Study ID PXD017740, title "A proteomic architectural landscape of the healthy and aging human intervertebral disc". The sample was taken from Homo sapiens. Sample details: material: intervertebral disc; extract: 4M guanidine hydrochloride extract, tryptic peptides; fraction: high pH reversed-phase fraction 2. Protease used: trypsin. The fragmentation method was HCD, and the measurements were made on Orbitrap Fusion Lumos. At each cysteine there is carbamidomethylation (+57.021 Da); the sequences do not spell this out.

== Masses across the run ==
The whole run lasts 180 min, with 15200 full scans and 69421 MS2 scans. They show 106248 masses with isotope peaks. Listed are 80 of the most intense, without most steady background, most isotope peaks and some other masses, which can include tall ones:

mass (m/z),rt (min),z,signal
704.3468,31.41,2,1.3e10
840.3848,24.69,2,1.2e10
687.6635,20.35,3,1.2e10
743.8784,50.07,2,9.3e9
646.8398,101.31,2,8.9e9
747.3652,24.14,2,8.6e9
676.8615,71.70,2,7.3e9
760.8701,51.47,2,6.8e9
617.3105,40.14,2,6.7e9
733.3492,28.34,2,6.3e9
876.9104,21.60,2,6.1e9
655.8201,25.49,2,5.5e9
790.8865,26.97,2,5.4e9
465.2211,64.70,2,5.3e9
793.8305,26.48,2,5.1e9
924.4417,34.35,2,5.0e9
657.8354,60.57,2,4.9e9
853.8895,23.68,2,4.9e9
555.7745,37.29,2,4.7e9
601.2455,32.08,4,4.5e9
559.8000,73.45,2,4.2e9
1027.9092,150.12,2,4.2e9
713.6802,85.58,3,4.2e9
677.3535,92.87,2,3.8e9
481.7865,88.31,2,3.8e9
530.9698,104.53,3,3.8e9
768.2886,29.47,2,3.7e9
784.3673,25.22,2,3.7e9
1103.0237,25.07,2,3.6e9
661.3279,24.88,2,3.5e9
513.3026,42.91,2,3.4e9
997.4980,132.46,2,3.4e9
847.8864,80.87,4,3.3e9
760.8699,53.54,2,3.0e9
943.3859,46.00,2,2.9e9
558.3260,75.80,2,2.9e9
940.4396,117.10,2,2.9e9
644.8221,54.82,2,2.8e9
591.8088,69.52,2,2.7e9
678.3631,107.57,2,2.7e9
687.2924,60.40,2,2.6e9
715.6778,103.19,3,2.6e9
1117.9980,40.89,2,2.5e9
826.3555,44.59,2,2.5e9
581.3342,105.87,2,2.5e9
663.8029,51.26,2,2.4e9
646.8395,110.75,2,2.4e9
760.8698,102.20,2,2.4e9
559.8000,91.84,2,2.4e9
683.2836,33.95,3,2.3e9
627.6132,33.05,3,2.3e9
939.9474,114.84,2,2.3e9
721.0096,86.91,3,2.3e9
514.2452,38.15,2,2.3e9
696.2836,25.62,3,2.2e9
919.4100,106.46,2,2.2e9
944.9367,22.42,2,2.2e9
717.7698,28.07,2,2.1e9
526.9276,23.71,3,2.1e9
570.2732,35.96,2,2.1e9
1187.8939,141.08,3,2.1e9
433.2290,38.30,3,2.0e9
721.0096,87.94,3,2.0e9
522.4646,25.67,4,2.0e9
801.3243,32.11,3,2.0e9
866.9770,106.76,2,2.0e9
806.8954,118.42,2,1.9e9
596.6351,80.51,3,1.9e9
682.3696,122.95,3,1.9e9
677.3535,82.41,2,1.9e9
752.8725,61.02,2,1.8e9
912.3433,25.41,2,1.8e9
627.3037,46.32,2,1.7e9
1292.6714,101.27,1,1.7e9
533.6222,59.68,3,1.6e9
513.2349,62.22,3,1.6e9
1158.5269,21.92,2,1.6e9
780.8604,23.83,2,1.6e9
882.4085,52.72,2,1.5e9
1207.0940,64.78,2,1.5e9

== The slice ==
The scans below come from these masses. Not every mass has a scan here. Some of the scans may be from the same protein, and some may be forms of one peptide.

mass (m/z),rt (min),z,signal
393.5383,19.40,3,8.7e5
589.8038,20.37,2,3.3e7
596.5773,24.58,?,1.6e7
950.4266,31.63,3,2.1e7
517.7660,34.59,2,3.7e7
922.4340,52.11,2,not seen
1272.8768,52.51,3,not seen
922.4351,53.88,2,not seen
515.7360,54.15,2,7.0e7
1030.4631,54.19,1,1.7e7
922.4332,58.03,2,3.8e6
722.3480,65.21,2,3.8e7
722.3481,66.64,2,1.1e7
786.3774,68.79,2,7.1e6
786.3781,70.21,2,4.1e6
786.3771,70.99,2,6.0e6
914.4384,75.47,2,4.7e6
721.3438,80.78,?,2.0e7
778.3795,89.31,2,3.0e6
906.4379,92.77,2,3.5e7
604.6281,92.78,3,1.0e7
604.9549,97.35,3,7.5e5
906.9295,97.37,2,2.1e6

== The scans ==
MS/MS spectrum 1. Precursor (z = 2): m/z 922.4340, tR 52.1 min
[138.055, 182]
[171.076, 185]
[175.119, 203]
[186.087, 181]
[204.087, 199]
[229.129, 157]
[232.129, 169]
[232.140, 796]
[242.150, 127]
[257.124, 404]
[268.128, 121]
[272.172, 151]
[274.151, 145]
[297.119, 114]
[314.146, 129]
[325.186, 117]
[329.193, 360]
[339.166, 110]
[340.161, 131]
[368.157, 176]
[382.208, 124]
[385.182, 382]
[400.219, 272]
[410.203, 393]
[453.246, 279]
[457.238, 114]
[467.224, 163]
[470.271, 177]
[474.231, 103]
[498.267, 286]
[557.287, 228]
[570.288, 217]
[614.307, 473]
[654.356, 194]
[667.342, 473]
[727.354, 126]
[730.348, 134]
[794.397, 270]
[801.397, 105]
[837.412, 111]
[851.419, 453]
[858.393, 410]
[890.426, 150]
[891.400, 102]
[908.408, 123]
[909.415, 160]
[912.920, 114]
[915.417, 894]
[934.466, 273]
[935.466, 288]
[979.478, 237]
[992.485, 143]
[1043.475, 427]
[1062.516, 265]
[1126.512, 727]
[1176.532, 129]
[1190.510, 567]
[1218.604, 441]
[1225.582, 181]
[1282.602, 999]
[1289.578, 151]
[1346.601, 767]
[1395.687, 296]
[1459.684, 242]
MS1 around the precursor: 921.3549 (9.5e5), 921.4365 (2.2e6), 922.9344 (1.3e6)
Likeliest peptide: AGGAQLGVM[Oxidation]QGPM[Oxidation]GPMGPR (secure)
Source protein: Collagen alpha-1(II) chain (COL2A1, P02458)
Explained peaks:
[138.055, 182] (?)
[171.076, 185] (?)
[175.119, 203] (y1)
[186.087, 181] (b3)
[204.087, 199] (?)
[229.129, 157] (a4)
[232.129, 169] (?)
[232.140, 796] (?)
[242.150, 127] (?)
[257.124, 404] (b4)
[268.128, 121] (?)
[272.172, 151] (y2)
[274.151, 145] (?)
[297.119, 114] (?)
[314.146, 129] (int. GGAQ)
[325.186, 117] (?)
[329.193, 360] (y3)
[339.166, 110] (?)
[340.161, 131] (?)
[368.157, 176] (b5-17)
[382.208, 124] (?)
[385.182, 382] (b5)
[400.219, 272] (?)
[410.203, 393] (?)
[453.246, 279] (?)
[457.238, 114] (?)
[467.224, 163] (?)
[470.271, 177] (a6)
[474.231, 103] (?)
[498.267, 286] (b6)
[557.287, 228] (y5)
[570.288, 217] (?)
[614.307, 473] (y6)
[654.356, 194] (b8)
[667.342, 473] (?)
[727.354, 126] (?)
[730.348, 134] (y14^2)
[794.397, 270] (y8-64)
[801.397, 105] (b9)
[837.412, 111] (?)
[851.419, 453] (y9-64)
[858.393, 410] (y8)
[890.426, 150] (?)
[891.400, 102] (?)
[908.408, 123] (?)
[909.415, 160] (?)
[912.920, 114] (?)
[915.417, 894] (y9)
[934.466, 273] (?)
[935.466, 288] (?)
[979.478, 237] (y10-64)
[992.485, 143] (?)
[1043.475, 427] (y10)
[1062.516, 265] (?)
[1126.512, 727] (y11-64)
[1176.532, 129] (?)
[1190.510, 567] (y11)
[1218.604, 441] (?)
[1225.582, 181] (y12-64)
[1282.602, 999] (y13-64)
[1289.578, 151] (y12)
[1346.601, 767] (y13)
[1395.687, 296] (y14-64)
[1459.684, 242] (y14)

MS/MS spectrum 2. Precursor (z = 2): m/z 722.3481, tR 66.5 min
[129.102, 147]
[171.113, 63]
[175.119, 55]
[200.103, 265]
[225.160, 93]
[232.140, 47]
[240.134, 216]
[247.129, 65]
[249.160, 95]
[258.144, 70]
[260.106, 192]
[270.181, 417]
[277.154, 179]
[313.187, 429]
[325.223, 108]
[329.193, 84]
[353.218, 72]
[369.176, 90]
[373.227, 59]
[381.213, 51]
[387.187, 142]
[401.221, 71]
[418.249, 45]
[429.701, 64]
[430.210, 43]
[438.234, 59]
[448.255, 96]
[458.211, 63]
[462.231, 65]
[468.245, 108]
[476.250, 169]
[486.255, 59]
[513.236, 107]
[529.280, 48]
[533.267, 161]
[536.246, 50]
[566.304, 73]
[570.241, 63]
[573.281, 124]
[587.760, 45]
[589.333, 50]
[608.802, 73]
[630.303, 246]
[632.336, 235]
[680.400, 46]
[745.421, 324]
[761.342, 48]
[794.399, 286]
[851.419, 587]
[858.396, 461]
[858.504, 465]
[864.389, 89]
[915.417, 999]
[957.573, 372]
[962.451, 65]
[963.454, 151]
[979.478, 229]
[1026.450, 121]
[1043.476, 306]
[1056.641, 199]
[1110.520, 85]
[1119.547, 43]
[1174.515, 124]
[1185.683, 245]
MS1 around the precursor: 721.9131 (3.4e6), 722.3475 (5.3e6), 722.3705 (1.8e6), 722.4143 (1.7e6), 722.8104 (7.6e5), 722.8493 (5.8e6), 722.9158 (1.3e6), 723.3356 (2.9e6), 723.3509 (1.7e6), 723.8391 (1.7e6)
Compared with scan 1, the neutral mass is about 400.17 Da lighter. Recurring here: that scan's y1, y3, y8, y9 and y10. Moved by the same mass: that scan's b9 to 401.221 (b4 here).
Likeliest peptide: LGVMQGPMGPM[Oxidation]GPR (favoured) / LGVMQGPMGP[Oxidation]MGPR (outside chance)
The fragments leave the site open.
Source protein: Collagen alpha-1(II) chain (COL2A1, P02458)
Explained peaks (best match):
[129.102, 147] (?)
[171.113, 63] (b2)
[175.119, 55] (y1)
[200.103, 265] (?)
[225.160, 93] (?)
[232.140, 47] (?)
[240.134, 216] (?)
[247.129, 65] (?)
[249.160, 95] (?)
[258.144, 70] (?)
[260.106, 192] (?)
[270.181, 417] (b3)
[277.154, 179] (?)
[313.187, 429] (?)
[325.223, 108] (?)
[329.193, 84] (y3)
[353.218, 72] (?)
[369.176, 90] (?)
[373.227, 59] (a4)
[381.213, 51] (?)
[387.187, 142] (?)
[401.221, 71] (b4)
[418.249, 45] (?)
[429.701, 64] (y8^2)
[430.210, 43] (?)
[438.234, 59] (?)
[448.255, 96] (?)
[458.211, 63] (y9^2)
[462.231, 65] (?)
[468.245, 108] (?)
[476.250, 169] (?)
[486.255, 59] (?)
[513.236, 107] (?)
[529.280, 48] (b5)
[533.267, 161] (?)
[536.246, 50] (?)
[566.304, 73] (y6-64)
[570.241, 63] (?)
[573.281, 124] (y5)
[587.760, 45] (y11^2)
[589.333, 50] (?)
[608.802, 73] (?)
[630.303, 246] (y6)
[632.336, 235] (?)
[680.400, 46] (?)
[745.421, 324] (?)
[761.342, 48] (y7)
[794.399, 286] (y8-64)
[851.419, 587] (y9-64)
[858.396, 461] (y8)
[858.504, 465] (?)
[864.389, 89] (?)
[915.417, 999] (y9)
[957.573, 372] (?)
[962.451, 65] (?)
[963.454, 151] (?)
[979.478, 229] (y10-64)
[1026.450, 121] (y10-17)
[1043.476, 306] (y10)
[1056.641, 199] (?)
[1110.520, 85] (y11-64)
[1119.547, 43] (?)
[1174.515, 124] (y11)
[1185.683, 245] (?)

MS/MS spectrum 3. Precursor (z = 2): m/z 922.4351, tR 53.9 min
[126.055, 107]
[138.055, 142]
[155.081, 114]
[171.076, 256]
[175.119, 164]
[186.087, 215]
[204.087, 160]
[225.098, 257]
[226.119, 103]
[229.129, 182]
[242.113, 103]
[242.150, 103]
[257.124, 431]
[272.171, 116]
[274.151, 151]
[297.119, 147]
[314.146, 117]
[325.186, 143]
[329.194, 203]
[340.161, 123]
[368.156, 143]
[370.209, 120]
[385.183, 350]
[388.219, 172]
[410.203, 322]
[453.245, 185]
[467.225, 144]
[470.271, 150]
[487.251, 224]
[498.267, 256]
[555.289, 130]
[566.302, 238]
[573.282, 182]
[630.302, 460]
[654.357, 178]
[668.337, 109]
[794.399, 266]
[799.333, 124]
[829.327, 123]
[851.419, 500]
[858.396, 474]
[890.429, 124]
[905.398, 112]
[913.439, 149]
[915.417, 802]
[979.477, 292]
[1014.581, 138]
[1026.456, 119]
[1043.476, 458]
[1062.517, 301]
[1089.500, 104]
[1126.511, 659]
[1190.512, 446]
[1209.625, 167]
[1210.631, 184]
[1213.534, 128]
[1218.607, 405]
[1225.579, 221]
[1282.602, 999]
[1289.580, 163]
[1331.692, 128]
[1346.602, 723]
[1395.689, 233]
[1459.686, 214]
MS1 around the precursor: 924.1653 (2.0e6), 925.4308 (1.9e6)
Same precursor as scan 1, but 2 min later. A modification may sit on another residue here, which would move the fragments between the two sites. The peaks in common include scan 1's y3, y8, y9, y10, y11, y12, y13 and y14.
Likeliest peptide: AGGAQLGVM[Oxidation]QGPMGPM[Oxidation]GPR (secure)
Source protein: Collagen alpha-1(II) chain (COL2A1, P02458)
Explained peaks:
[126.055, 107] (?)
[138.055, 142] (?)
[155.081, 114] (int. GP)
[171.076, 256] (?)
[175.119, 164] (y1)
[186.087, 215] (b3)
[204.087, 160] (?)
[225.098, 257] (?)
[226.119, 103] (?)
[229.129, 182] (a4)
[242.113, 103] (?)
[242.150, 103] (int. QL)
[257.124, 431] (b4)
[272.171, 116] (y2)
[274.151, 151] (?)
[297.119, 147] (?)
[314.146, 117] (int. GGAQ)
[325.186, 143] (?)
[329.194, 203] (y3)
[340.161, 123] (?)
[368.156, 143] (b5-17)
[370.209, 120] (int. GAQL)
[385.183, 350] (b5)
[388.219, 172] (?)
[410.203, 322] (?)
[453.245, 185] (?)
[467.225, 144] (?)
[470.271, 150] (a6)
[487.251, 224] (?)
[498.267, 256] (b6)
[555.289, 130] (b7)
[566.302, 238] (y6-64)
[573.282, 182] (y5)
[630.302, 460] (y6)
[654.357, 178] (b8)
[668.337, 109] (?)
[794.399, 266] (y8-64)
[799.333, 124] (?)
[829.327, 123] (?)
[851.419, 500] (y9-64)
[858.396, 474] (y8)
[890.429, 124] (p-64^2)
[905.398, 112] (?)
[913.439, 149] (?)
[915.417, 802] (y9)
[979.477, 292] (y10-64)
[1014.581, 138] (?)
[1026.456, 119] (y10-17)
[1043.476, 458] (y10)
[1062.517, 301] (?)
[1089.500, 104] (?)
[1126.511, 659] (y11-64)
[1190.512, 446] (y11)
[1209.625, 167] (?)
[1210.631, 184] (?)
[1213.534, 128] (?)
[1218.607, 405] (?)
[1225.579, 221] (y12-64)
[1282.602, 999] (y13-64)
[1289.580, 163] (y12)
[1331.692, 128] (?)
[1346.602, 723] (y13)
[1395.689, 233] (y14-64)
[1459.686, 214] (y14)

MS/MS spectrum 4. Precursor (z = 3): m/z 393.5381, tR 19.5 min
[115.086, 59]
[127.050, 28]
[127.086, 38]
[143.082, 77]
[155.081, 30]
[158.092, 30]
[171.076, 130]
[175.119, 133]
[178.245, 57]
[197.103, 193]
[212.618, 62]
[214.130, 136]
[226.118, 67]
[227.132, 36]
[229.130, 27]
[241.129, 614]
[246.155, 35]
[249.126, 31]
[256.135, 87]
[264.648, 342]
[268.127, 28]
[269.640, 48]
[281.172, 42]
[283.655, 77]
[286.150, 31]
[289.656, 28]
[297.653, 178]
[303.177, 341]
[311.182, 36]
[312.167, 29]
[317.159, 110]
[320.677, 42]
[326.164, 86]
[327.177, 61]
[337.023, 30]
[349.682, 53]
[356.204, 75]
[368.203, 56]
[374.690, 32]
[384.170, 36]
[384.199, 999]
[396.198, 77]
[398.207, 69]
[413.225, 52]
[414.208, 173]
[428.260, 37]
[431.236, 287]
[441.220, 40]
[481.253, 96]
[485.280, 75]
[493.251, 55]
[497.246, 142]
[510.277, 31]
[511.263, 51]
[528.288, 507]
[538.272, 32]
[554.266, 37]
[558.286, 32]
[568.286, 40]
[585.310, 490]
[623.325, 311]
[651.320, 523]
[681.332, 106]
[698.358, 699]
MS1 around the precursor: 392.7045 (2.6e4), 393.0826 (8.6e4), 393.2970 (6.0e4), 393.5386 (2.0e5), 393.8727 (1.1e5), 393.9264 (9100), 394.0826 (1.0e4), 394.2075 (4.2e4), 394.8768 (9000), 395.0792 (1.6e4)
Likeliest peptide: GERGPPGPQGAR (secure)
Source protein: Collagen alpha-1(II) chain (COL2A1, P02458) (or a close relative)
Explained peaks:
[115.086, 59] (?)
[127.050, 28] (?)
[127.086, 38] (int. GP-28)
[143.082, 77] (?)
[155.081, 30] (int. GP)
[158.092, 30] (y1-17)
[171.076, 130] (?)
[175.119, 133] (y1)
[178.245, 57] (?)
[197.103, 193] (?)
[212.618, 62] (?)
[214.130, 136] (int. RG)
[226.118, 67] (int. PQ)
[227.132, 36] (?)
[229.130, 27] (y2-17)
[241.129, 614] (?)
[246.155, 35] (y2)
[249.126, 31] (b5^2)
[256.135, 87] (y5-17^2)
[264.648, 342] (y5^2)
[268.127, 28] (?)
[269.640, 48] (?)
[281.172, 42] (?)
[283.655, 77] (?)
[286.150, 31] (y3-17)
[289.656, 28] (?)
[297.653, 178] (b6^2)
[303.177, 341] (y3)
[311.182, 36] (int. RGP)
[312.167, 29] (?)
[317.159, 110] (b7-18^2)
[320.677, 42] (?)
[326.164, 86] (b7^2)
[327.177, 61] (?)
[337.023, 30] (?)
[349.682, 53] (?)
[356.204, 75] (?)
[368.203, 56] (?)
[374.690, 32] (b8^2)
[384.170, 36] (?)
[384.199, 999] (?)
[396.198, 77] (?)
[398.207, 69] (?)
[413.225, 52] (y4-18)
[414.208, 173] (y4-17)
[428.260, 37] (?)
[431.236, 287] (y4)
[441.220, 40] (?)
[481.253, 96] (?)
[485.280, 75] (?)
[493.251, 55] (?)
[497.246, 142] (b5)
[510.277, 31] (?)
[511.263, 51] (y5-17)
[528.288, 507] (y5)
[538.272, 32] (?)
[554.266, 37] (?)
[558.286, 32] (?)
[568.286, 40] (y6-17)
[585.310, 490] (y6)
[623.325, 311] (a7)
[651.320, 523] (b7)
[681.332, 106] (?)
[698.358, 699] (?)

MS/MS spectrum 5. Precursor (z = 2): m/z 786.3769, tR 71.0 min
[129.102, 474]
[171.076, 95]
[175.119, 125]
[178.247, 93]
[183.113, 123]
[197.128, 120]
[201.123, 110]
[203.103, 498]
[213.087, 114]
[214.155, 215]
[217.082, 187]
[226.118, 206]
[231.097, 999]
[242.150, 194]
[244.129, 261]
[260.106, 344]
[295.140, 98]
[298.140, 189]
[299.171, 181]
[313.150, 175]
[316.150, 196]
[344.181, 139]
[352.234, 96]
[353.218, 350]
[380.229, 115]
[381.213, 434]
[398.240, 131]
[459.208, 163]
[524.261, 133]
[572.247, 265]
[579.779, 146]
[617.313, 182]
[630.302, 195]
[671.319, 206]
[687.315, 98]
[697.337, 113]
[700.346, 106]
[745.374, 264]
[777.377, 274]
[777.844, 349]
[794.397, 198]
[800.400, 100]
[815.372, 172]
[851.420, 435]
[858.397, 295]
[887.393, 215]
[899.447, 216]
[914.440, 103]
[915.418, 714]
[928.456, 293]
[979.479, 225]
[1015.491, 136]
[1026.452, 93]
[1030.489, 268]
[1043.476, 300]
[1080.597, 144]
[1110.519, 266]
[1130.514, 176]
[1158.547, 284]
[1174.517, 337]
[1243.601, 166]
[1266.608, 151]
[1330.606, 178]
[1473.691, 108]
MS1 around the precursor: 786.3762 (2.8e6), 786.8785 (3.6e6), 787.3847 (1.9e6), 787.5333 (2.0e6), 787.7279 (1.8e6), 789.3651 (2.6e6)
Against scan 1, this peptide measures about 272.11 Da lighter. Recurring here: scan 1's y1, y8, y9 and y10.
Likeliest peptide: QLGVMQGPMGPM[Oxidation]GPR (favoured) / QLGVMQGPMGPMGP[Oxidation]R (outside chance) / QLGVMQGPMGP[Oxidation]MGPR (outside chance)
The fragments leave the site open.
Source protein: Collagen alpha-1(II) chain (COL2A1, P02458)
Explained peaks (best match):
[129.102, 474] (?)
[171.076, 95] (?)
[175.119, 125] (y1)
[178.247, 93] (?)
[183.113, 123] (?)
[197.128, 120] (?)
[201.123, 110] (?)
[203.103, 498] (?)
[213.087, 114] (?)
[214.155, 215] (a2)
[217.082, 187] (?)
[226.118, 206] (?)
[231.097, 999] (?)
[242.150, 194] (b2)
[244.129, 261] (?)
[260.106, 344] (?)
[295.140, 98] (?)
[298.140, 189] (?)
[299.171, 181] (b3)
[313.150, 175] (?)
[316.150, 196] (?)
[344.181, 139] (?)
[352.234, 96] (?)
[353.218, 350] (?)
[380.229, 115] (b4-18)
[381.213, 434] (b4-17)
[398.240, 131] (b4)
[459.208, 163] (?)
[524.261, 133] (?)
[572.247, 265] (?)
[579.779, 146] (?)
[617.313, 182] (?)
[630.302, 195] (y6)
[671.319, 206] (?)
[687.315, 98] (?)
[697.337, 113] (b7-17)
[700.346, 106] (?)
[745.374, 264] (?)
[777.377, 274] (p-18^2)
[777.844, 349] (?)
[794.397, 198] (y8-64)
[800.400, 100] (?)
[815.372, 172] (?)
[851.420, 435] (y9-64)
[858.397, 295] (y8)
[887.393, 215] (?)
[899.447, 216] (?)
[914.440, 103] (?)
[915.418, 714] (y9)
[928.456, 293] (?)
[979.479, 225] (y10-64)
[1015.491, 136] (?)
[1026.452, 93] (y10-17)
[1030.489, 268] (?)
[1043.476, 300] (y10)
[1080.597, 144] (?)
[1110.519, 266] (y11-64)
[1130.514, 176] (?)
[1158.547, 284] (?)
[1174.517, 337] (y11)
[1243.601, 166] (?)
[1266.608, 151] (y13-64)
[1330.606, 178] (y13)
[1473.691, 108] (?)

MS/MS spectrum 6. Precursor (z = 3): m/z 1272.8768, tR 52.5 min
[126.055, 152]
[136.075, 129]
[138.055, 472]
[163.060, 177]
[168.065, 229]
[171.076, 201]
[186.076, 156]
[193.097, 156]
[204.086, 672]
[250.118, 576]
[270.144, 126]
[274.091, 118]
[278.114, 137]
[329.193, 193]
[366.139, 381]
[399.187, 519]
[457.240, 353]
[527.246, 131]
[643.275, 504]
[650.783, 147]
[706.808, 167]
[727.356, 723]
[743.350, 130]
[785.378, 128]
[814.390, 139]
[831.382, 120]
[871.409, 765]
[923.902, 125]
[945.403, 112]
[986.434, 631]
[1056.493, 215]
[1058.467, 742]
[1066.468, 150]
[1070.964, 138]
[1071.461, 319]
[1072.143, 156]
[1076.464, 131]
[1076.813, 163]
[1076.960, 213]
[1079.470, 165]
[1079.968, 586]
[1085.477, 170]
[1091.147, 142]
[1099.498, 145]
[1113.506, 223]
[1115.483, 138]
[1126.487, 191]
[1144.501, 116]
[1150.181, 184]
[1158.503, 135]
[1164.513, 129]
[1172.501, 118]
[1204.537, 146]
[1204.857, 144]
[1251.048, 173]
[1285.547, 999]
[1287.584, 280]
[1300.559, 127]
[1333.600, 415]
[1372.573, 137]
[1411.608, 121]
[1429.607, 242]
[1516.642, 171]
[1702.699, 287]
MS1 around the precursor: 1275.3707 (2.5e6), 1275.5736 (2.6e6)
Likeliest peptide: unidentified

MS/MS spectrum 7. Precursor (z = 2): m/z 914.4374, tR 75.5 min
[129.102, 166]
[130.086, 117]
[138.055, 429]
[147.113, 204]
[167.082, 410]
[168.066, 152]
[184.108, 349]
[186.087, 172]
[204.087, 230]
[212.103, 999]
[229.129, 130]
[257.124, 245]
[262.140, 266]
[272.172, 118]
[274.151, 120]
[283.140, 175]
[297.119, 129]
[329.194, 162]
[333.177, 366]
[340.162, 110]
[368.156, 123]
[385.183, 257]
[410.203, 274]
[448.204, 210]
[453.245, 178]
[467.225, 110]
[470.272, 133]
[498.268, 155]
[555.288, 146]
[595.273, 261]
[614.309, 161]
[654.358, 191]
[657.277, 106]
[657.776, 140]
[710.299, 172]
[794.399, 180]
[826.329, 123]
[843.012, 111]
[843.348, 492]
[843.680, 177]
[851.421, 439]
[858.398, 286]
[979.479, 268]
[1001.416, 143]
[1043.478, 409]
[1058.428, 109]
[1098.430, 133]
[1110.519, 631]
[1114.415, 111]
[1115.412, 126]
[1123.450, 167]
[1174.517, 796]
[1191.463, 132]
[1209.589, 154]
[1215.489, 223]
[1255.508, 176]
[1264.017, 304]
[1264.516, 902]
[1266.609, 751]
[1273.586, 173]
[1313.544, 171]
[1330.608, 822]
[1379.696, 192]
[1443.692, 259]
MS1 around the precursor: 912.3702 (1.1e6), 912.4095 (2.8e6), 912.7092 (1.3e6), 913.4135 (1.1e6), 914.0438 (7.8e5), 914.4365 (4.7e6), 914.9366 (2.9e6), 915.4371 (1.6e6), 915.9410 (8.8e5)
Relative to scan 1, this peptide measures about 15.99 Da lighter. Recurring here: that scan's b5, b6, b8, y2, y3, y6, y8 and y10. Shifted by that mass: that scan's y11 to 1174.517, y12 to 1273.586, y13 to 1330.608, y14 to 1443.692.
Likeliest peptide: AGGAQLGVMQGPM[Oxidation]GPMGPR (probable)
Source protein: Collagen alpha-1(II) chain (COL2A1, P02458)
Explained peaks:
[129.102, 166] (?)
[130.086, 117] (?)
[138.055, 429] (?)
[147.113, 204] (?)
[167.082, 410] (?)
[168.066, 152] (?)
[184.108, 349] (?)
[186.087, 172] (b3)
[204.087, 230] (?)
[212.103, 999] (?)
[229.129, 130] (a4)
[257.124, 245] (b4)
[262.140, 266] (?)
[272.172, 118] (y2)
[274.151, 120] (?)
[283.140, 175] (int. QGP)
[297.119, 129] (?)
[329.194, 162] (y3)
[333.177, 366] (?)
[340.162, 110] (?)
[368.156, 123] (b5-17)
[385.183, 257] (b5)
[410.203, 274] (?)
[448.204, 210] (?)
[453.245, 178] (?)
[467.225, 110] (?)
[470.272, 133] (a6)
[498.268, 155] (b6)
[555.288, 146] (b7)
[595.273, 261] (?)
[614.309, 161] (y6)
[654.358, 191] (b8)
[657.277, 106] (?)
[657.776, 140] (?)
[710.299, 172] (?)
[794.399, 180] (y8-64)
[826.329, 123] (?)
[843.012, 111] (?)
[843.348, 492] (?)
[843.680, 177] (?)
[851.421, 439] (y9-64)
[858.398, 286] (y8)
[979.479, 268] (y10-64)
[1001.416, 143] (?)
[1043.478, 409] (y10)
[1058.428, 109] (?)
[1098.430, 133] (?)
[1110.519, 631] (y11-64)
[1114.415, 111] (?)
[1115.412, 126] (?)
[1123.450, 167] (?)
[1174.517, 796] (y11)
[1191.463, 132] (?)
[1209.589, 154] (y12-64)
[1215.489, 223] (?)
[1255.508, 176] (?)
[1264.017, 304] (?)
[1264.516, 902] (?)
[1266.609, 751] (y13-64)
[1273.586, 173] (y12)
[1313.544, 171] (?)
[1330.608, 822] (y13)
[1379.696, 192] (y14-64)
[1443.692, 259] (y14)

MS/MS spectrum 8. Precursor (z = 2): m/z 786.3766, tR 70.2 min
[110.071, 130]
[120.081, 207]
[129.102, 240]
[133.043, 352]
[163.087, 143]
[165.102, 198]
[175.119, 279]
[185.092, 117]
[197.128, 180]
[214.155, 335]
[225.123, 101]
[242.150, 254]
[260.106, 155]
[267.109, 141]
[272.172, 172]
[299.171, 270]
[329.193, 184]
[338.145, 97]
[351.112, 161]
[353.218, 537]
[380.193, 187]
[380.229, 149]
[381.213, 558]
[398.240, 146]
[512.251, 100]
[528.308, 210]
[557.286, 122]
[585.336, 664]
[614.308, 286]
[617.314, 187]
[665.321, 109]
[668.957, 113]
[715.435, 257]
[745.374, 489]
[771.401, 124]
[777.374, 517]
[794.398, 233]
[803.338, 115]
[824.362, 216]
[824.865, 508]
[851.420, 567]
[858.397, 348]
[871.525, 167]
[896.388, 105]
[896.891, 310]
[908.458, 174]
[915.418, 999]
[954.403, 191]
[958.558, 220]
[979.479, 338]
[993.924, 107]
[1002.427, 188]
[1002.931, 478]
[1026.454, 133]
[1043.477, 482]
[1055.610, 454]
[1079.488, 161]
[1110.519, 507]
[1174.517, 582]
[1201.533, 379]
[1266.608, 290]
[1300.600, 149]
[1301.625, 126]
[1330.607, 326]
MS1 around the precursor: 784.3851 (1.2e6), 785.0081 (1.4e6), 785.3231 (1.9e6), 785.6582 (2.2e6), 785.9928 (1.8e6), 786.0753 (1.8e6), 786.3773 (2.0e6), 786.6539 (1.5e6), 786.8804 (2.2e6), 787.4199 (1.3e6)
Compared with scan 7, the neutral mass is about 256.12 Da lighter. Recurring here: that scan's y2, y3, y6, y8, y10, y11 and y13. Shifted by that mass: scan 7's b6 to 242.150 (b2 here), b7 to 299.171 (b3 here), b8 to 398.240 (b4 here).
Likeliest peptide: QLGVMQGPM[Oxidation]GPMGPR (favoured) / QLGVMQGP[Oxidation]MGPMGPR (outside chance)
The fragments leave the site open.
Source protein: Collagen alpha-1(II) chain (COL2A1, P02458)
Explained peaks (best match):
[110.071, 130] (?)
[120.081, 207] (?)
[129.102, 240] (?)
[133.043, 352] (?)
[163.087, 143] (?)
[165.102, 198] (?)
[175.119, 279] (y1)
[185.092, 117] (?)
[197.128, 180] (?)
[214.155, 335] (a2)
[225.123, 101] (b2-17)
[242.150, 254] (b2)
[260.106, 155] (?)
[267.109, 141] (?)
[272.172, 172] (y2)
[299.171, 270] (b3)
[329.193, 184] (y3)
[338.145, 97] (?)
[351.112, 161] (?)
[353.218, 537] (?)
[380.193, 187] (?)
[380.229, 149] (b4-18)
[381.213, 558] (b4-17)
[398.240, 146] (b4)
[512.251, 100] (b5-17)
[528.308, 210] (?)
[557.286, 122] (y5)
[585.336, 664] (?)
[614.308, 286] (y6)
[617.314, 187] (?)
[665.321, 109] (?)
[668.957, 113] (?)
[715.435, 257] (?)
[745.374, 489] (?)
[771.401, 124] (?)
[777.374, 517] (p-18^2)
[794.398, 233] (y8-64)
[803.338, 115] (?)
[824.362, 216] (?)
[824.865, 508] (?)
[851.420, 567] (y9-64)
[858.397, 348] (y8)
[871.525, 167] (?)
[896.388, 105] (?)
[896.891, 310] (?)
[908.458, 174] (?)
[915.418, 999] (y9)
[954.403, 191] (?)
[958.558, 220] (?)
[979.479, 338] (y10-64)
[993.924, 107] (?)
[1002.427, 188] (?)
[1002.931, 478] (?)
[1026.454, 133] (y10-17)
[1043.477, 482] (y10)
[1055.610, 454] (?)
[1079.488, 161] (?)
[1110.519, 507] (y11-64)
[1174.517, 582] (y11)
[1201.533, 379] (?)
[1266.608, 290] (y13-64)
[1300.600, 149] (?)
[1301.625, 126] (?)
[1330.607, 326] (y13)

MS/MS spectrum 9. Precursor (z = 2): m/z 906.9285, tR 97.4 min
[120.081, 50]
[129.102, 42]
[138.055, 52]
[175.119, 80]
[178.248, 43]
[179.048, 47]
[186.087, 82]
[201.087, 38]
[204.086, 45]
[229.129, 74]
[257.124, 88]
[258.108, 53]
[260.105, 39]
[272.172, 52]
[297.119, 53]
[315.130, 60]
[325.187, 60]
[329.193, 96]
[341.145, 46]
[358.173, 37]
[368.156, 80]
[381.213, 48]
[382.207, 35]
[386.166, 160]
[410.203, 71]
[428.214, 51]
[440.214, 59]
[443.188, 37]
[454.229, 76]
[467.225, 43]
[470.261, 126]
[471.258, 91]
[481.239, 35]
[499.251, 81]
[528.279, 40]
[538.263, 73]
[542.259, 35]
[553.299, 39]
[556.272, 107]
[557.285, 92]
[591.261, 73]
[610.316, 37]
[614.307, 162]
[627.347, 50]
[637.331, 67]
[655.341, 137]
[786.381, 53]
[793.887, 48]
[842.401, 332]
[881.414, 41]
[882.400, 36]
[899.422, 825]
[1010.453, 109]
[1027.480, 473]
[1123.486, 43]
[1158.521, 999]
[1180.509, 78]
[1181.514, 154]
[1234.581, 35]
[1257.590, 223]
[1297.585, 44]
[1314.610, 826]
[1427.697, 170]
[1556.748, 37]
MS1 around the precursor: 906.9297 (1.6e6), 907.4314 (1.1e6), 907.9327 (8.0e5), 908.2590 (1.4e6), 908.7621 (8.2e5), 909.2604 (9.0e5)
Relative to scan 7, this peptide measures about 15.02 Da lighter. The peaks in common include that scan's b3, b4, y2, y3 and y6.
Likeliest peptide: AGGAQ[Deamidated]LGVMQGPMGPMGPR (secure)
Source protein: Collagen alpha-1(II) chain (COL2A1, P02458)
Explained peaks:
[120.081, 50] (?)
[129.102, 42] (?)
[138.055, 52] (?)
[175.119, 80] (y1)
[178.248, 43] (?)
[179.048, 47] (?)
[186.087, 82] (b3)
[201.087, 38] (int. AQ[Deamidated])
[204.086, 45] (?)
[229.129, 74] (a4)
[257.124, 88] (b4)
[258.108, 53] (int. GAQ[Deamidated])
[260.105, 39] (int. MQ)
[272.172, 52] (y2)
[297.119, 53] (?)
[315.130, 60] (int. GGAQ[Deamidated])
[325.187, 60] (?)
[329.193, 96] (y3)
[341.145, 46] (?)
[358.173, 37] (a5)
[368.156, 80] (b5-18)
[381.213, 48] (?)
[382.207, 35] (?)
[386.166, 160] (b5)
[410.203, 71] (?)
[428.214, 51] (?)
[440.214, 59] (?)
[443.188, 37] (?)
[454.229, 76] (?)
[467.225, 43] (?)
[470.261, 126] (?)
[471.258, 91] (a6)
[481.239, 35] (b6-18)
[499.251, 81] (b6)
[528.279, 40] (a7)
[538.263, 73] (b7-18)
[542.259, 35] (?)
[553.299, 39] (?)
[556.272, 107] (b7)
[557.285, 92] (y5)
[591.261, 73] (?)
[610.316, 37] (?)
[614.307, 162] (y6)
[627.347, 50] (a8)
[637.331, 67] (b8-18)
[655.341, 137] (b8)
[786.381, 53] (b9)
[793.887, 48] (?)
[842.401, 332] (y8)
[881.414, 41] (?)
[882.400, 36] (y9-17)
[899.422, 825] (y9)
[1010.453, 109] (y10-17)
[1027.480, 473] (y10)
[1123.486, 43] (?)
[1158.521, 999] (y11)
[1180.509, 78] (?)
[1181.514, 154] (?)
[1234.581, 35] (?)
[1257.590, 223] (y12)
[1297.585, 44] (y13-17)
[1314.610, 826] (y13)
[1427.697, 170] (y14)
[1556.748, 37] (y15)

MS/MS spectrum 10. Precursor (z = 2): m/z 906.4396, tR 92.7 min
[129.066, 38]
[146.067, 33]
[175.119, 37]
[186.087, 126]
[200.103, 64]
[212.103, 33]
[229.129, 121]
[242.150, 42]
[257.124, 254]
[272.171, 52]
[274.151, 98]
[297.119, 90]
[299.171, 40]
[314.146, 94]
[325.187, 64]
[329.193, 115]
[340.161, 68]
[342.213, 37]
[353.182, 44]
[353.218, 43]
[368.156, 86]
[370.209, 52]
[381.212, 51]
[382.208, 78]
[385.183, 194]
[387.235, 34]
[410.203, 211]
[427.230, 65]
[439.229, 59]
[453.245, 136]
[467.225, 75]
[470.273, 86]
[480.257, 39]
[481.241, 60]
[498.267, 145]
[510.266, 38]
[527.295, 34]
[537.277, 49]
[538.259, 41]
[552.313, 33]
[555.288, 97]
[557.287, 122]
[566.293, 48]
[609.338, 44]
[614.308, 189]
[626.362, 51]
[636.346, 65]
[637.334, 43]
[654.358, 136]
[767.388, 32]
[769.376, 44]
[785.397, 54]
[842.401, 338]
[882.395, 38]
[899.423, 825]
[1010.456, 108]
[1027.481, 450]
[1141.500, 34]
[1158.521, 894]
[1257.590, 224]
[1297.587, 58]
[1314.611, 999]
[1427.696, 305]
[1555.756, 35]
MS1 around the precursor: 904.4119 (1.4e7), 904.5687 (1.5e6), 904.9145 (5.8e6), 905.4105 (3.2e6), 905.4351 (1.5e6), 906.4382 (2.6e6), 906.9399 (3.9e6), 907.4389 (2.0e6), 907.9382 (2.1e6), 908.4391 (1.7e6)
Against scan 9, the neutral mass is about 0.98 Da lighter. Shared peaks include that scan's y6, y8, y9, y10, y11, y12, y13 and y14. Moved by the same mass: that scan's b5 to 385.183, b6 to 498.267, b7 to 555.288, b8 to 654.358, b9 to 785.397.
Likeliest peptide: AGGAQLGVMQGPMGPMGPR (secure)
Source protein: Collagen alpha-1(II) chain (COL2A1, P02458)
Explained peaks:
[129.066, 38] (b2)
[146.067, 33] (?)
[175.119, 37] (y1)
[186.087, 126] (b3)
[200.103, 64] (int. AQ)
[212.103, 33] (?)
[229.129, 121] (a4)
[242.150, 42] (int. QL)
[257.124, 254] (b4)
[272.171, 52] (y2)
[274.151, 98] (?)
[297.119, 90] (?)
[299.171, 40] (int. QLG)
[314.146, 94] (int. GGAQ)
[325.187, 64] (?)
[329.193, 115] (y3)
[340.161, 68] (?)
[342.213, 37] (?)
[353.182, 44] (?)
[353.218, 43] (?)
[368.156, 86] (b5-17)
[370.209, 52] (int. GAQL)
[381.212, 51] (?)
[382.208, 78] (?)
[385.183, 194] (b5)
[387.235, 34] (?)
[410.203, 211] (?)
[427.230, 65] (?)
[439.229, 59] (?)
[453.245, 136] (?)
[467.225, 75] (?)
[470.273, 86] (a6)
[480.257, 39] (b6-18)
[481.241, 60] (b6-17)
[498.267, 145] (b6)
[510.266, 38] (?)
[527.295, 34] (a7)
[537.277, 49] (b7-18)
[538.259, 41] (b7-17)
[552.313, 33] (?)
[555.288, 97] (b7)
[557.287, 122] (y5)
[566.293, 48] (?)
[609.338, 44] (?)
[614.308, 189] (y6)
[626.362, 51] (a8)
[636.346, 65] (b8-18)
[637.334, 43] (b8-17)
[654.358, 136] (b8)
[767.388, 32] (b9-18)
[769.376, 44] (?)
[785.397, 54] (b9)
[842.401, 338] (y8)
[882.395, 38] (y9-17)
[899.423, 825] (y9)
[1010.456, 108] (y10-17)
[1027.481, 450] (y10)
[1141.500, 34] (y11-17)
[1158.521, 894] (y11)
[1257.590, 224] (y12)
[1297.587, 58] (y13-17)
[1314.611, 999] (y13)
[1427.696, 305] (y14)
[1555.756, 35] (y15)

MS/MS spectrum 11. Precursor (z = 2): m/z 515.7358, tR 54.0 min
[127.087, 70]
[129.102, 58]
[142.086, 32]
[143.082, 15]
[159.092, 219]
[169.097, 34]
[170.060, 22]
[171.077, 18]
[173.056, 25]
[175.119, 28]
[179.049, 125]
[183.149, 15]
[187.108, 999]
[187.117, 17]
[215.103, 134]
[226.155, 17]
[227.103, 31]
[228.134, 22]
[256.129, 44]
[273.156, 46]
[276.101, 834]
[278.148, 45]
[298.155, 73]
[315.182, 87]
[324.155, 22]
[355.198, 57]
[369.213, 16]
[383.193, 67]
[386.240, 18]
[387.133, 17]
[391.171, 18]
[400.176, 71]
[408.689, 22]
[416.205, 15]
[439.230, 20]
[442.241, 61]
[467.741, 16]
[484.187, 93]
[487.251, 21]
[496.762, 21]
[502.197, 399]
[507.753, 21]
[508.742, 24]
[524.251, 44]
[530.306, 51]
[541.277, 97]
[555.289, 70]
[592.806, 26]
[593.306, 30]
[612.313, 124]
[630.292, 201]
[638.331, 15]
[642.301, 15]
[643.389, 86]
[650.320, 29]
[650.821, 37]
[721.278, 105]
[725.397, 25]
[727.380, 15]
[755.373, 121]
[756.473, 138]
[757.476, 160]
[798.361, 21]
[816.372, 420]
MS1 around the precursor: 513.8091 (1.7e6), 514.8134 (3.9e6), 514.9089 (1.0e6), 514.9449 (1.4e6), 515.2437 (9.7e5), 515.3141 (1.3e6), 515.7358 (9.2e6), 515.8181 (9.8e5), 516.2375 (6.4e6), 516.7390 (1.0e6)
Likeliest peptide: DVWKPEPC (secure)
Source protein: Collagen alpha-1(II) chain (COL2A1, P02458) (or a close relative)
Explained peaks:
[127.087, 70] (?)
[129.102, 58] (?)
[142.086, 32] (?)
[143.082, 15] (?)
[159.092, 219] (imm W)
[169.097, 34] (?)
[170.060, 22] (?)
[171.077, 18] (?)
[173.056, 25] (?)
[175.119, 28] (?)
[179.049, 125] (y1)
[183.149, 15] (?)
[187.108, 999] (a2)
[187.117, 17] (?)
[215.103, 134] (b2)
[226.155, 17] (int. KP)
[227.103, 31] (int. PE)
[228.134, 22] (?)
[256.129, 44] (?)
[273.156, 46] (?)
[276.101, 834] (y2)
[278.148, 45] (?)
[298.155, 73] (?)
[315.182, 87] (int. WK)
[324.155, 22] (int. PEP)
[355.198, 57] (int. KPE)
[369.213, 16] (?)
[383.193, 67] (?)
[386.240, 18] (?)
[387.133, 17] (y3-18)
[391.171, 18] (?)
[400.176, 71] (y6-17^2)
[408.689, 22] (y6^2)
[416.205, 15] (?)
[439.230, 20] (?)
[442.241, 61] (?)
[467.741, 16] (?)
[484.187, 93] (y4-18)
[487.251, 21] (?)
[496.762, 21] (?)
[502.197, 399] (y4)
[507.753, 21] (?)
[508.742, 24] (?)
[524.251, 44] (?)
[530.306, 51] (?)
[541.277, 97] (int. WKPE)
[555.289, 70] (?)
[592.806, 26] (?)
[593.306, 30] (?)
[612.313, 124] (?)
[630.292, 201] (y5)
[638.331, 15] (?)
[642.301, 15] (?)
[643.389, 86] (?)
[650.320, 29] (?)
[650.821, 37] (?)
[721.278, 105] (?)
[725.397, 25] (?)
[727.380, 15] (a6)
[755.373, 121] (b6)
[756.473, 138] (?)
[757.476, 160] (?)
[798.361, 21] (y6-18)
[816.372, 420] (y6)

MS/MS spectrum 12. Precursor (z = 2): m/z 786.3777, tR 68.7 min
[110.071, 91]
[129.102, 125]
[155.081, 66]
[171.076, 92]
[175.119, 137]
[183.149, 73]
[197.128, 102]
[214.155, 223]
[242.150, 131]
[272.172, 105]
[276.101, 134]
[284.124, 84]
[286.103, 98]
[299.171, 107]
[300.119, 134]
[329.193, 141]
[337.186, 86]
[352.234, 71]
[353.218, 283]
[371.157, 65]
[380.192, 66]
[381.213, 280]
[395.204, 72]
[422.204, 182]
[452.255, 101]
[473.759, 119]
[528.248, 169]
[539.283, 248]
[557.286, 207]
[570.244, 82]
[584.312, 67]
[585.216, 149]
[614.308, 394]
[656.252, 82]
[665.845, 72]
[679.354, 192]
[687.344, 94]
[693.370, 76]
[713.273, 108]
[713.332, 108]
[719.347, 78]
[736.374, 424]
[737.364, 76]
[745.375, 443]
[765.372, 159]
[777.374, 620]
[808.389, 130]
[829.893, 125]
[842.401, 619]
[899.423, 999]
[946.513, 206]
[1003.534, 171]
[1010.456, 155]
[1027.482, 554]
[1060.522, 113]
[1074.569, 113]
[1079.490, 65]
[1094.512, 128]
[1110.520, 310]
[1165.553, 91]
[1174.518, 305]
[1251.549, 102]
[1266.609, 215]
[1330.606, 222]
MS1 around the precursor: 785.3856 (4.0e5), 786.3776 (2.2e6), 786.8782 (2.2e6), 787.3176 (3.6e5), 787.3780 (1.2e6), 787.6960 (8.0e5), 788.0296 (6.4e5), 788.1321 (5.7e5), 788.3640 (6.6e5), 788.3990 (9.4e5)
Against scan 7, this peptide measures about 256.12 Da lighter. Shared peaks include that scan's y2, y3, y6, y11 and y13. Moved by the same mass: scan 7's b6 to 242.150 (b2 here), b7 to 299.171 (b3 here).
Likeliest peptide: QLGVM[Oxidation]QGPMGPMGPR (secure)
Source protein: Collagen alpha-1(II) chain (COL2A1, P02458)
Explained peaks:
[110.071, 91] (?)
[129.102, 125] (?)
[155.081, 66] (int. GP)
[171.076, 92] (?)
[175.119, 137] (y1)
[183.149, 73] (?)
[197.128, 102] (?)
[214.155, 223] (a2)
[242.150, 131] (b2)
[272.172, 105] (y2)
[276.101, 134] (int. M[Oxidation]Q)
[284.124, 84] (?)
[286.103, 98] (?)
[299.171, 107] (b3)
[300.119, 134] (?)
[329.193, 141] (y3)
[337.186, 86] (?)
[352.234, 71] (?)
[353.218, 283] (?)
[371.157, 65] (?)
[380.192, 66] (?)
[381.213, 280] (b4-17)
[395.204, 72] (?)
[422.204, 182] (?)
[452.255, 101] (?)
[473.759, 119] (?)
[528.248, 169] (b5-17)
[539.283, 248] (?)
[557.286, 207] (y5)
[570.244, 82] (?)
[584.312, 67] (?)
[585.216, 149] (?)
[614.308, 394] (y6)
[656.252, 82] (?)
[665.845, 72] (?)
[679.354, 192] (?)
[687.344, 94] (?)
[693.370, 76] (?)
[713.273, 108] (?)
[713.332, 108] (b7-17)
[719.347, 78] (?)
[736.374, 424] (?)
[737.364, 76] (?)
[745.375, 443] (?)
[765.372, 159] (?)
[777.374, 620] (p-18^2)
[808.389, 130] (?)
[829.893, 125] (?)
[842.401, 619] (y8)
[899.423, 999] (y9)
[946.513, 206] (?)
[1003.534, 171] (?)
[1010.456, 155] (y10-17)
[1027.482, 554] (y10)
[1060.522, 113] (?)
[1074.569, 113] (?)
[1079.490, 65] (?)
[1094.512, 128] (b11-18)
[1110.520, 310] (y11-64)
[1165.553, 91] (?)
[1174.518, 305] (y11)
[1251.549, 102] (?)
[1266.609, 215] (y13-64)
[1330.606, 222] (y13)

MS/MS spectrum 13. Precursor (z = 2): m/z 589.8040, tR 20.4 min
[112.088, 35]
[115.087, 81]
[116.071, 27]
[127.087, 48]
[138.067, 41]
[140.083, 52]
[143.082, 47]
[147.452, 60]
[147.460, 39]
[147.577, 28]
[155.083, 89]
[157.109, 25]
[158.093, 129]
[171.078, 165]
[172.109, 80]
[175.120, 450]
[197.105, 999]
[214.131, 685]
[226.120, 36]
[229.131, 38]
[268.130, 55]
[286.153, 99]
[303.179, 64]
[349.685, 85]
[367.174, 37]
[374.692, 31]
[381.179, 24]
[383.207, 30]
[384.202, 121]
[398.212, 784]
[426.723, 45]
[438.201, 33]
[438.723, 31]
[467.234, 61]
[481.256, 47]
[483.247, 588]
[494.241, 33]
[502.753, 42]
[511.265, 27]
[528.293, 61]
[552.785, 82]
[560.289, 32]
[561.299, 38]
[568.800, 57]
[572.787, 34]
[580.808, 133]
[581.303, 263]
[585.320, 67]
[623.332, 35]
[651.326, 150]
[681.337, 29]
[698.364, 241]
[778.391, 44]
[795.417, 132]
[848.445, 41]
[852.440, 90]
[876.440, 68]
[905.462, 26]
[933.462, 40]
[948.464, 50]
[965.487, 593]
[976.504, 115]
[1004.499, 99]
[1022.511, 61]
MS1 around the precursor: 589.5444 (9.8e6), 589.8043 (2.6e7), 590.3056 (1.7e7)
Likeliest peptide: GREGPPGPQGAR (uncertain) / GERGPPGPQGAR (outside chance)
The peaks leave doubt about the order of one residue pair.
Explained peaks (best match):
[112.088, 35] (imm R-17)
[115.087, 81] (?)
[116.071, 27] (?)
[127.087, 48] (int. GP-28)
[138.067, 41] (?)
[140.083, 52] (?)
[143.082, 47] (?)
[147.452, 60] (?)
[147.460, 39] (?)
[147.577, 28] (?)
[155.083, 89] (int. GP)
[157.109, 25] (y1-18)
[158.093, 129] (y1-17)
[171.078, 165] (?)
[172.109, 80] (?)
[175.120, 450] (y1)
[197.105, 999] (b2-17)
[214.131, 685] (b2)
[226.120, 36] (int. PQ)
[229.131, 38] (y2-17)
[268.130, 55] (?)
[286.153, 99] (y3-17)
[303.179, 64] (y3)
[349.685, 85] (?)
[367.174, 37] (?)
[374.692, 31] (b8^2)
[381.179, 24] (int. EGPP)
[383.207, 30] (?)
[384.202, 121] (?)
[398.212, 784] (?)
[426.723, 45] (?)
[438.201, 33] (?)
[438.723, 31] (b9^2)
[467.234, 61] (b10^2)
[481.256, 47] (?)
[483.247, 588] (y10^2)
[494.241, 33] (b11-17^2)
[502.753, 42] (b11^2)
[511.265, 27] (y5-17)
[528.293, 61] (y5)
[552.785, 82] (y11-17^2)
[560.289, 32] (?)
[561.299, 38] (y11^2)
[568.800, 57] (?)
[572.787, 34] (?)
[580.808, 133] (p-18^2)
[581.303, 263] (?)
[585.320, 67] (y6)
[623.332, 35] (a7)
[651.326, 150] (b7)
[681.337, 29] (?)
[698.364, 241] (?)
[778.391, 44] (?)
[795.417, 132] (?)
[848.445, 41] (a9)
[852.440, 90] (?)
[876.440, 68] (b9)
[905.462, 26] (a10)
[933.462, 40] (b10)
[948.464, 50] (y10-17)
[965.487, 593] (y10)
[976.504, 115] (a11)
[1004.499, 99] (b11)
[1022.511, 61] (?)

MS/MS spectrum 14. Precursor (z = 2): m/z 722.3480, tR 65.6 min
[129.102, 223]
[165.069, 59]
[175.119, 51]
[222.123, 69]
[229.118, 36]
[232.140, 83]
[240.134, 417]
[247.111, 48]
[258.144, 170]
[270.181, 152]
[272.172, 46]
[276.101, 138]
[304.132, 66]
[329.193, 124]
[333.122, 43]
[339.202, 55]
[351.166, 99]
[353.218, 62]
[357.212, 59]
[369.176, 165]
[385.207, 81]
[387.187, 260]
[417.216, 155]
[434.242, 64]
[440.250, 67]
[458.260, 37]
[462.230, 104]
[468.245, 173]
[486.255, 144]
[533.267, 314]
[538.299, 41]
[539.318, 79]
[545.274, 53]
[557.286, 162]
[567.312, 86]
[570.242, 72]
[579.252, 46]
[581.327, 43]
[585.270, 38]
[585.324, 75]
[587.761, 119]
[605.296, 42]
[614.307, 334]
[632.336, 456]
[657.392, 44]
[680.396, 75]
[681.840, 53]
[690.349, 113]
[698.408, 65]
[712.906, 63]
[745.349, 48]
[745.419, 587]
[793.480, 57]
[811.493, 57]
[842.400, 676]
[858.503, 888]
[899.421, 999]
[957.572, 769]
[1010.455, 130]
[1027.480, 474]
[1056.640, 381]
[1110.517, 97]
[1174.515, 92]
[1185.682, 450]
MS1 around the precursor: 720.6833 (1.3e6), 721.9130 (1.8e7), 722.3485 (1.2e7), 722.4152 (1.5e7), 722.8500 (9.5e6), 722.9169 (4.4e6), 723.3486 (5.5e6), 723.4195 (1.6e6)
Relative to scan 12, this peptide measures about 128.06 Da lighter. Shared peaks include that scan's y2, y3, y5, y6, y8, y9, y10 and y11.
Likeliest peptide: LGVM[Oxidation]QGPMGPMGPR (secure)
Source protein: Collagen alpha-1(II) chain (COL2A1, P02458)
Explained peaks:
[129.102, 223] (?)
[165.069, 59] (?)
[175.119, 51] (y1)
[222.123, 69] (?)
[229.118, 36] (?)
[232.140, 83] (?)
[240.134, 417] (?)
[247.111, 48] (?)
[258.144, 170] (?)
[270.181, 152] (b3)
[272.172, 46] (y2)
[276.101, 138] (?)
[304.132, 66] (int. GVM[Oxidation])
[329.193, 124] (y3)
[333.122, 43] (int. M[Oxidation]QG)
[339.202, 55] (?)
[351.166, 99] (?)
[353.218, 62] (b4-64)
[357.212, 59] (?)
[369.176, 165] (?)
[385.207, 81] (?)
[387.187, 260] (?)
[417.216, 155] (b4)
[434.242, 64] (?)
[440.250, 67] (?)
[458.260, 37] (?)
[462.230, 104] (?)
[468.245, 173] (?)
[486.255, 144] (?)
[533.267, 314] (?)
[538.299, 41] (b6-64)
[539.318, 79] (?)
[545.274, 53] (b5)
[557.286, 162] (y5)
[567.312, 86] (?)
[570.242, 72] (?)
[579.252, 46] (y11-17^2)
[581.327, 43] (?)
[585.270, 38] (b6-17)
[585.324, 75] (?)
[587.761, 119] (y11^2)
[605.296, 42] (?)
[614.307, 334] (y6)
[632.336, 456] (?)
[657.392, 44] (?)
[680.396, 75] (?)
[681.840, 53] (?)
[690.349, 113] (p-64^2)
[698.408, 65] (?)
[712.906, 63] (?)
[745.349, 48] (y7)
[745.419, 587] (?)
[793.480, 57] (?)
[811.493, 57] (?)
[842.400, 676] (y8)
[858.503, 888] (?)
[899.421, 999] (y9)
[957.572, 769] (?)
[1010.455, 130] (y10-17)
[1027.480, 474] (y10)
[1056.640, 381] (?)
[1110.517, 97] (y11-64)
[1174.515, 92] (y11)
[1185.682, 450] (?)

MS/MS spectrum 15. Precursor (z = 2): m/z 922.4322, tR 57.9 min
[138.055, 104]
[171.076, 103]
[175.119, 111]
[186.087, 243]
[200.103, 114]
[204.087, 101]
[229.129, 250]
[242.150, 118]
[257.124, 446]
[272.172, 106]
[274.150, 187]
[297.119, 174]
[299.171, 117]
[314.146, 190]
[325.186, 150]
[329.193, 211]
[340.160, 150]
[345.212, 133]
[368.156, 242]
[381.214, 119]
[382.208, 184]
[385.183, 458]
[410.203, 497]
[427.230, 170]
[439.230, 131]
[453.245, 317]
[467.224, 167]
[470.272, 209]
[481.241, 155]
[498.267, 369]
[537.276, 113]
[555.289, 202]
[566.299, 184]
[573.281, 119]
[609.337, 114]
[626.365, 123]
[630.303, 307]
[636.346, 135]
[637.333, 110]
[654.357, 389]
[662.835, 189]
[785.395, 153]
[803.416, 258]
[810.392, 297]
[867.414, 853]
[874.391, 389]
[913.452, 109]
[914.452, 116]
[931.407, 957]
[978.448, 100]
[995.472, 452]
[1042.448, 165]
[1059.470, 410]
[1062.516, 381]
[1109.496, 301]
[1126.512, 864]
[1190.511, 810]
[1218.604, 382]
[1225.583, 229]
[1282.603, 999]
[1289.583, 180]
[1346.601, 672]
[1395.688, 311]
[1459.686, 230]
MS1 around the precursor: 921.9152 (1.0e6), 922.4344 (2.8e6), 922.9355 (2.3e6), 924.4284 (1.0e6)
Same precursor as scan 1, but 6 min later. A modification may sit on another residue here, which would move the fragments between the two sites. The peaks in common include that scan's b8, y1, y2, y3, y11, y12, y13 and y14.
Likeliest peptide: AGGAQLGVMQGPM[Oxidation]GPM[Oxidation]GPR (secure)
Source protein: Collagen alpha-1(II) chain (COL2A1, P02458)
Explained peaks:
[138.055, 104] (?)
[171.076, 103] (?)
[175.119, 111] (y1)
[186.087, 243] (b3)
[200.103, 114] (int. AQ)
[204.087, 101] (?)
[229.129, 250] (a4)
[242.150, 118] (int. QL)
[257.124, 446] (b4)
[272.172, 106] (y2)
[274.150, 187] (?)
[297.119, 174] (?)
[299.171, 117] (int. QLG)
[314.146, 190] (int. GGAQ)
[325.186, 150] (?)
[329.193, 211] (y3)
[340.160, 150] (?)
[345.212, 133] (?)
[368.156, 242] (b5-17)
[381.214, 119] (?)
[382.208, 184] (?)
[385.183, 458] (b5)
[410.203, 497] (?)
[427.230, 170] (?)
[439.230, 131] (?)
[453.245, 317] (?)
[467.224, 167] (?)
[470.272, 209] (a6)
[481.241, 155] (b6-17)
[498.267, 369] (b6)
[537.276, 113] (b7-18)
[555.289, 202] (b7)
[566.299, 184] (?)
[573.281, 119] (y5)
[609.337, 114] (?)
[626.365, 123] (a8)
[630.303, 307] (y6)
[636.346, 135] (b8-18)
[637.333, 110] (b8-17)
[654.357, 389] (b8)
[662.835, 189] (?)
[785.395, 153] (b9)
[803.416, 258] (?)
[810.392, 297] (y8-64)
[867.414, 853] (y9-64)
[874.391, 389] (y8)
[913.452, 109] (b10)
[914.452, 116] (b10+i)
[931.407, 957] (y9)
[978.448, 100] (?)
[995.472, 452] (y10-64)
[1042.448, 165] (y10-17)
[1059.470, 410] (y10)
[1062.516, 381] (?)
[1109.496, 301] (?)
[1126.512, 864] (y11-64)
[1190.511, 810] (y11)
[1218.604, 382] (?)
[1225.583, 229] (y12-64)
[1282.603, 999] (y13-64)
[1289.583, 180] (y12)
[1346.601, 672] (y13)
[1395.688, 311] (y14-64)
[1459.686, 230] (y14)

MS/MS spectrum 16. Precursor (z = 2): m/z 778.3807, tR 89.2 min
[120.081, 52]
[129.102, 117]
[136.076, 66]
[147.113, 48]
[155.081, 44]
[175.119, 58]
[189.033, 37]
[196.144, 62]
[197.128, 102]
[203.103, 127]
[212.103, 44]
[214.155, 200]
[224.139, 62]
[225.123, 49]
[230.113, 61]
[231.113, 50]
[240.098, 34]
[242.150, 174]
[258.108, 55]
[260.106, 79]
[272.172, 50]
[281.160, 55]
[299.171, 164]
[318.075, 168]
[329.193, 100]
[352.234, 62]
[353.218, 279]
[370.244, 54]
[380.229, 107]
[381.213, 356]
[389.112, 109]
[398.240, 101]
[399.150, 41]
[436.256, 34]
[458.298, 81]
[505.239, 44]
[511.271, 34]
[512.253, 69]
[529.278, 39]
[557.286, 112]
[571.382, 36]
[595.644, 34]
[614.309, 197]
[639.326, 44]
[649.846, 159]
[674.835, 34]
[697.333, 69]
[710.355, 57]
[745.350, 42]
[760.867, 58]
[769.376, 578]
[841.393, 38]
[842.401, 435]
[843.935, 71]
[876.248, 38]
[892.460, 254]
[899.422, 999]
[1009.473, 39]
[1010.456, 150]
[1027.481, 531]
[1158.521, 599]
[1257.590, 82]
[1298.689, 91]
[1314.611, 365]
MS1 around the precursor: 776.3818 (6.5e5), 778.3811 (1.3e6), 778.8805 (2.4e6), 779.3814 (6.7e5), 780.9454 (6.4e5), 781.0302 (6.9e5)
Compared with scan 12, the neutral mass is about 15.99 Da lighter. The peaks in common include scan 12's y1, y2, y3, y5, y6, y8, y9 and y10. Moved by the same mass: that scan's y11 to 1158.521, y13 to 1314.611.
Likeliest peptide: QLGVMQGPMGPMGPR (secure)
Source protein: Collagen alpha-1(II) chain (COL2A1, P02458)
Explained peaks:
[120.081, 52] (?)
[129.102, 117] (?)
[136.076, 66] (?)
[147.113, 48] (?)
[155.081, 44] (int. GP)
[175.119, 58] (y1)
[189.033, 37] (?)
[196.144, 62] (?)
[197.128, 102] (?)
[203.103, 127] (?)
[212.103, 44] (?)
[214.155, 200] (a2)
[224.139, 62] (b2-18)
[225.123, 49] (b2-17)
[230.113, 61] (?)
[231.113, 50] (?)
[240.098, 34] (?)
[242.150, 174] (b2)
[258.108, 55] (?)
[260.106, 79] (int. MQ)
[272.172, 50] (y2)
[281.160, 55] (b3-18)
[299.171, 164] (b3)
[318.075, 168] (?)
[329.193, 100] (y3)
[352.234, 62] (?)
[353.218, 279] (?)
[370.244, 54] (a4)
[380.229, 107] (b4-18)
[381.213, 356] (b4-17)
[389.112, 109] (?)
[398.240, 101] (b4)
[399.150, 41] (?)
[436.256, 34] (?)
[458.298, 81] (?)
[505.239, 44] (?)
[511.271, 34] (b5-18)
[512.253, 69] (b5-17)
[529.278, 39] (b5)
[557.286, 112] (y5)
[571.382, 36] (?)
[595.644, 34] (?)
[614.309, 197] (y6)
[639.326, 44] (b6-18)
[649.846, 159] (?)
[674.835, 34] (?)
[697.333, 69] (b7-17)
[710.355, 57] (?)
[745.350, 42] (y7)
[760.867, 58] (?)
[769.376, 578] (p-18^2)
[841.393, 38] (?)
[842.401, 435] (y8)
[843.935, 71] (?)
[876.248, 38] (?)
[892.460, 254] (?)
[899.422, 999] (y9)
[1009.473, 39] (?)
[1010.456, 150] (y10-17)
[1027.481, 531] (y10)
[1158.521, 599] (y11)
[1257.590, 82] (y12)
[1298.689, 91] (?)
[1314.611, 365] (y13)

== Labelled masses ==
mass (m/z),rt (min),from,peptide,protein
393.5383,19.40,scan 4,GERGPPGPQGAR,COL2A1 (or a close relative)
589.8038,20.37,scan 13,GREGPPGPQGAR (uncertain),-
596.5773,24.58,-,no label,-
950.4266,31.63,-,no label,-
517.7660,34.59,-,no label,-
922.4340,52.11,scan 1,AGGAQLGVM[Oxidation]QGPM[Oxidation]GPMGPR,COL2A1
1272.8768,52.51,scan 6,no label,-
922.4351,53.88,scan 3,AGGAQLGVM[Oxidation]QGPMGPM[Oxidation]GPR,COL2A1
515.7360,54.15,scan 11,DVWKPEPC,COL2A1 (or a close relative)
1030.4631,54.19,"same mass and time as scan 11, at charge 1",DVWKPEPC,COL2A1 (or a close relative)
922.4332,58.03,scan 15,AGGAQLGVMQGPM[Oxidation]GPM[Oxidation]GPR,COL2A1
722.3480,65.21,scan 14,LGVM[Oxidation]QGPMGPMGPR,COL2A1
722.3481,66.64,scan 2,LGVMQGPMGPM[Oxidation]GPR (site uncertain),COL2A1
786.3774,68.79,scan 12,QLGVM[Oxidation]QGPMGPMGPR,COL2A1
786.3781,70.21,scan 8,QLGVMQGPM[Oxidation]GPMGPR (site uncertain),COL2A1
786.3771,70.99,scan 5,QLGVMQGPMGPM[Oxidation]GPR (site uncertain),COL2A1
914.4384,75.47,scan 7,AGGAQLGVMQGPM[Oxidation]GPMGPR,COL2A1
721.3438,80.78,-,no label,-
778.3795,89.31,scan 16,QLGVMQGPMGPMGPR,COL2A1
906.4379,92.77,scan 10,AGGAQLGVMQGPMGPMGPR,COL2A1
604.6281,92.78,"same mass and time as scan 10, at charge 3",AGGAQLGVMQGPMGPMGPR,COL2A1
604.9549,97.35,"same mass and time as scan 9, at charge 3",AGGAQ[Deamidated]LGVMQGPMGPMGPR,COL2A1
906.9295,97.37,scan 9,AGGAQ[Deamidated]LGVMQGPMGPMGPR,COL2A1

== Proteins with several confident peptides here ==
- Scans 1, 2, 3, 4, 5, 7, 8, 9, 10, 11, 12, 14, 15 and 16: 5 peptides of Collagen alpha-1(II) chain (COL2A1, P02458). These scans cover residues 45-52, 191-209 and 264-275 of its 1487 residues. 2 of the peptides could also come from a close relative.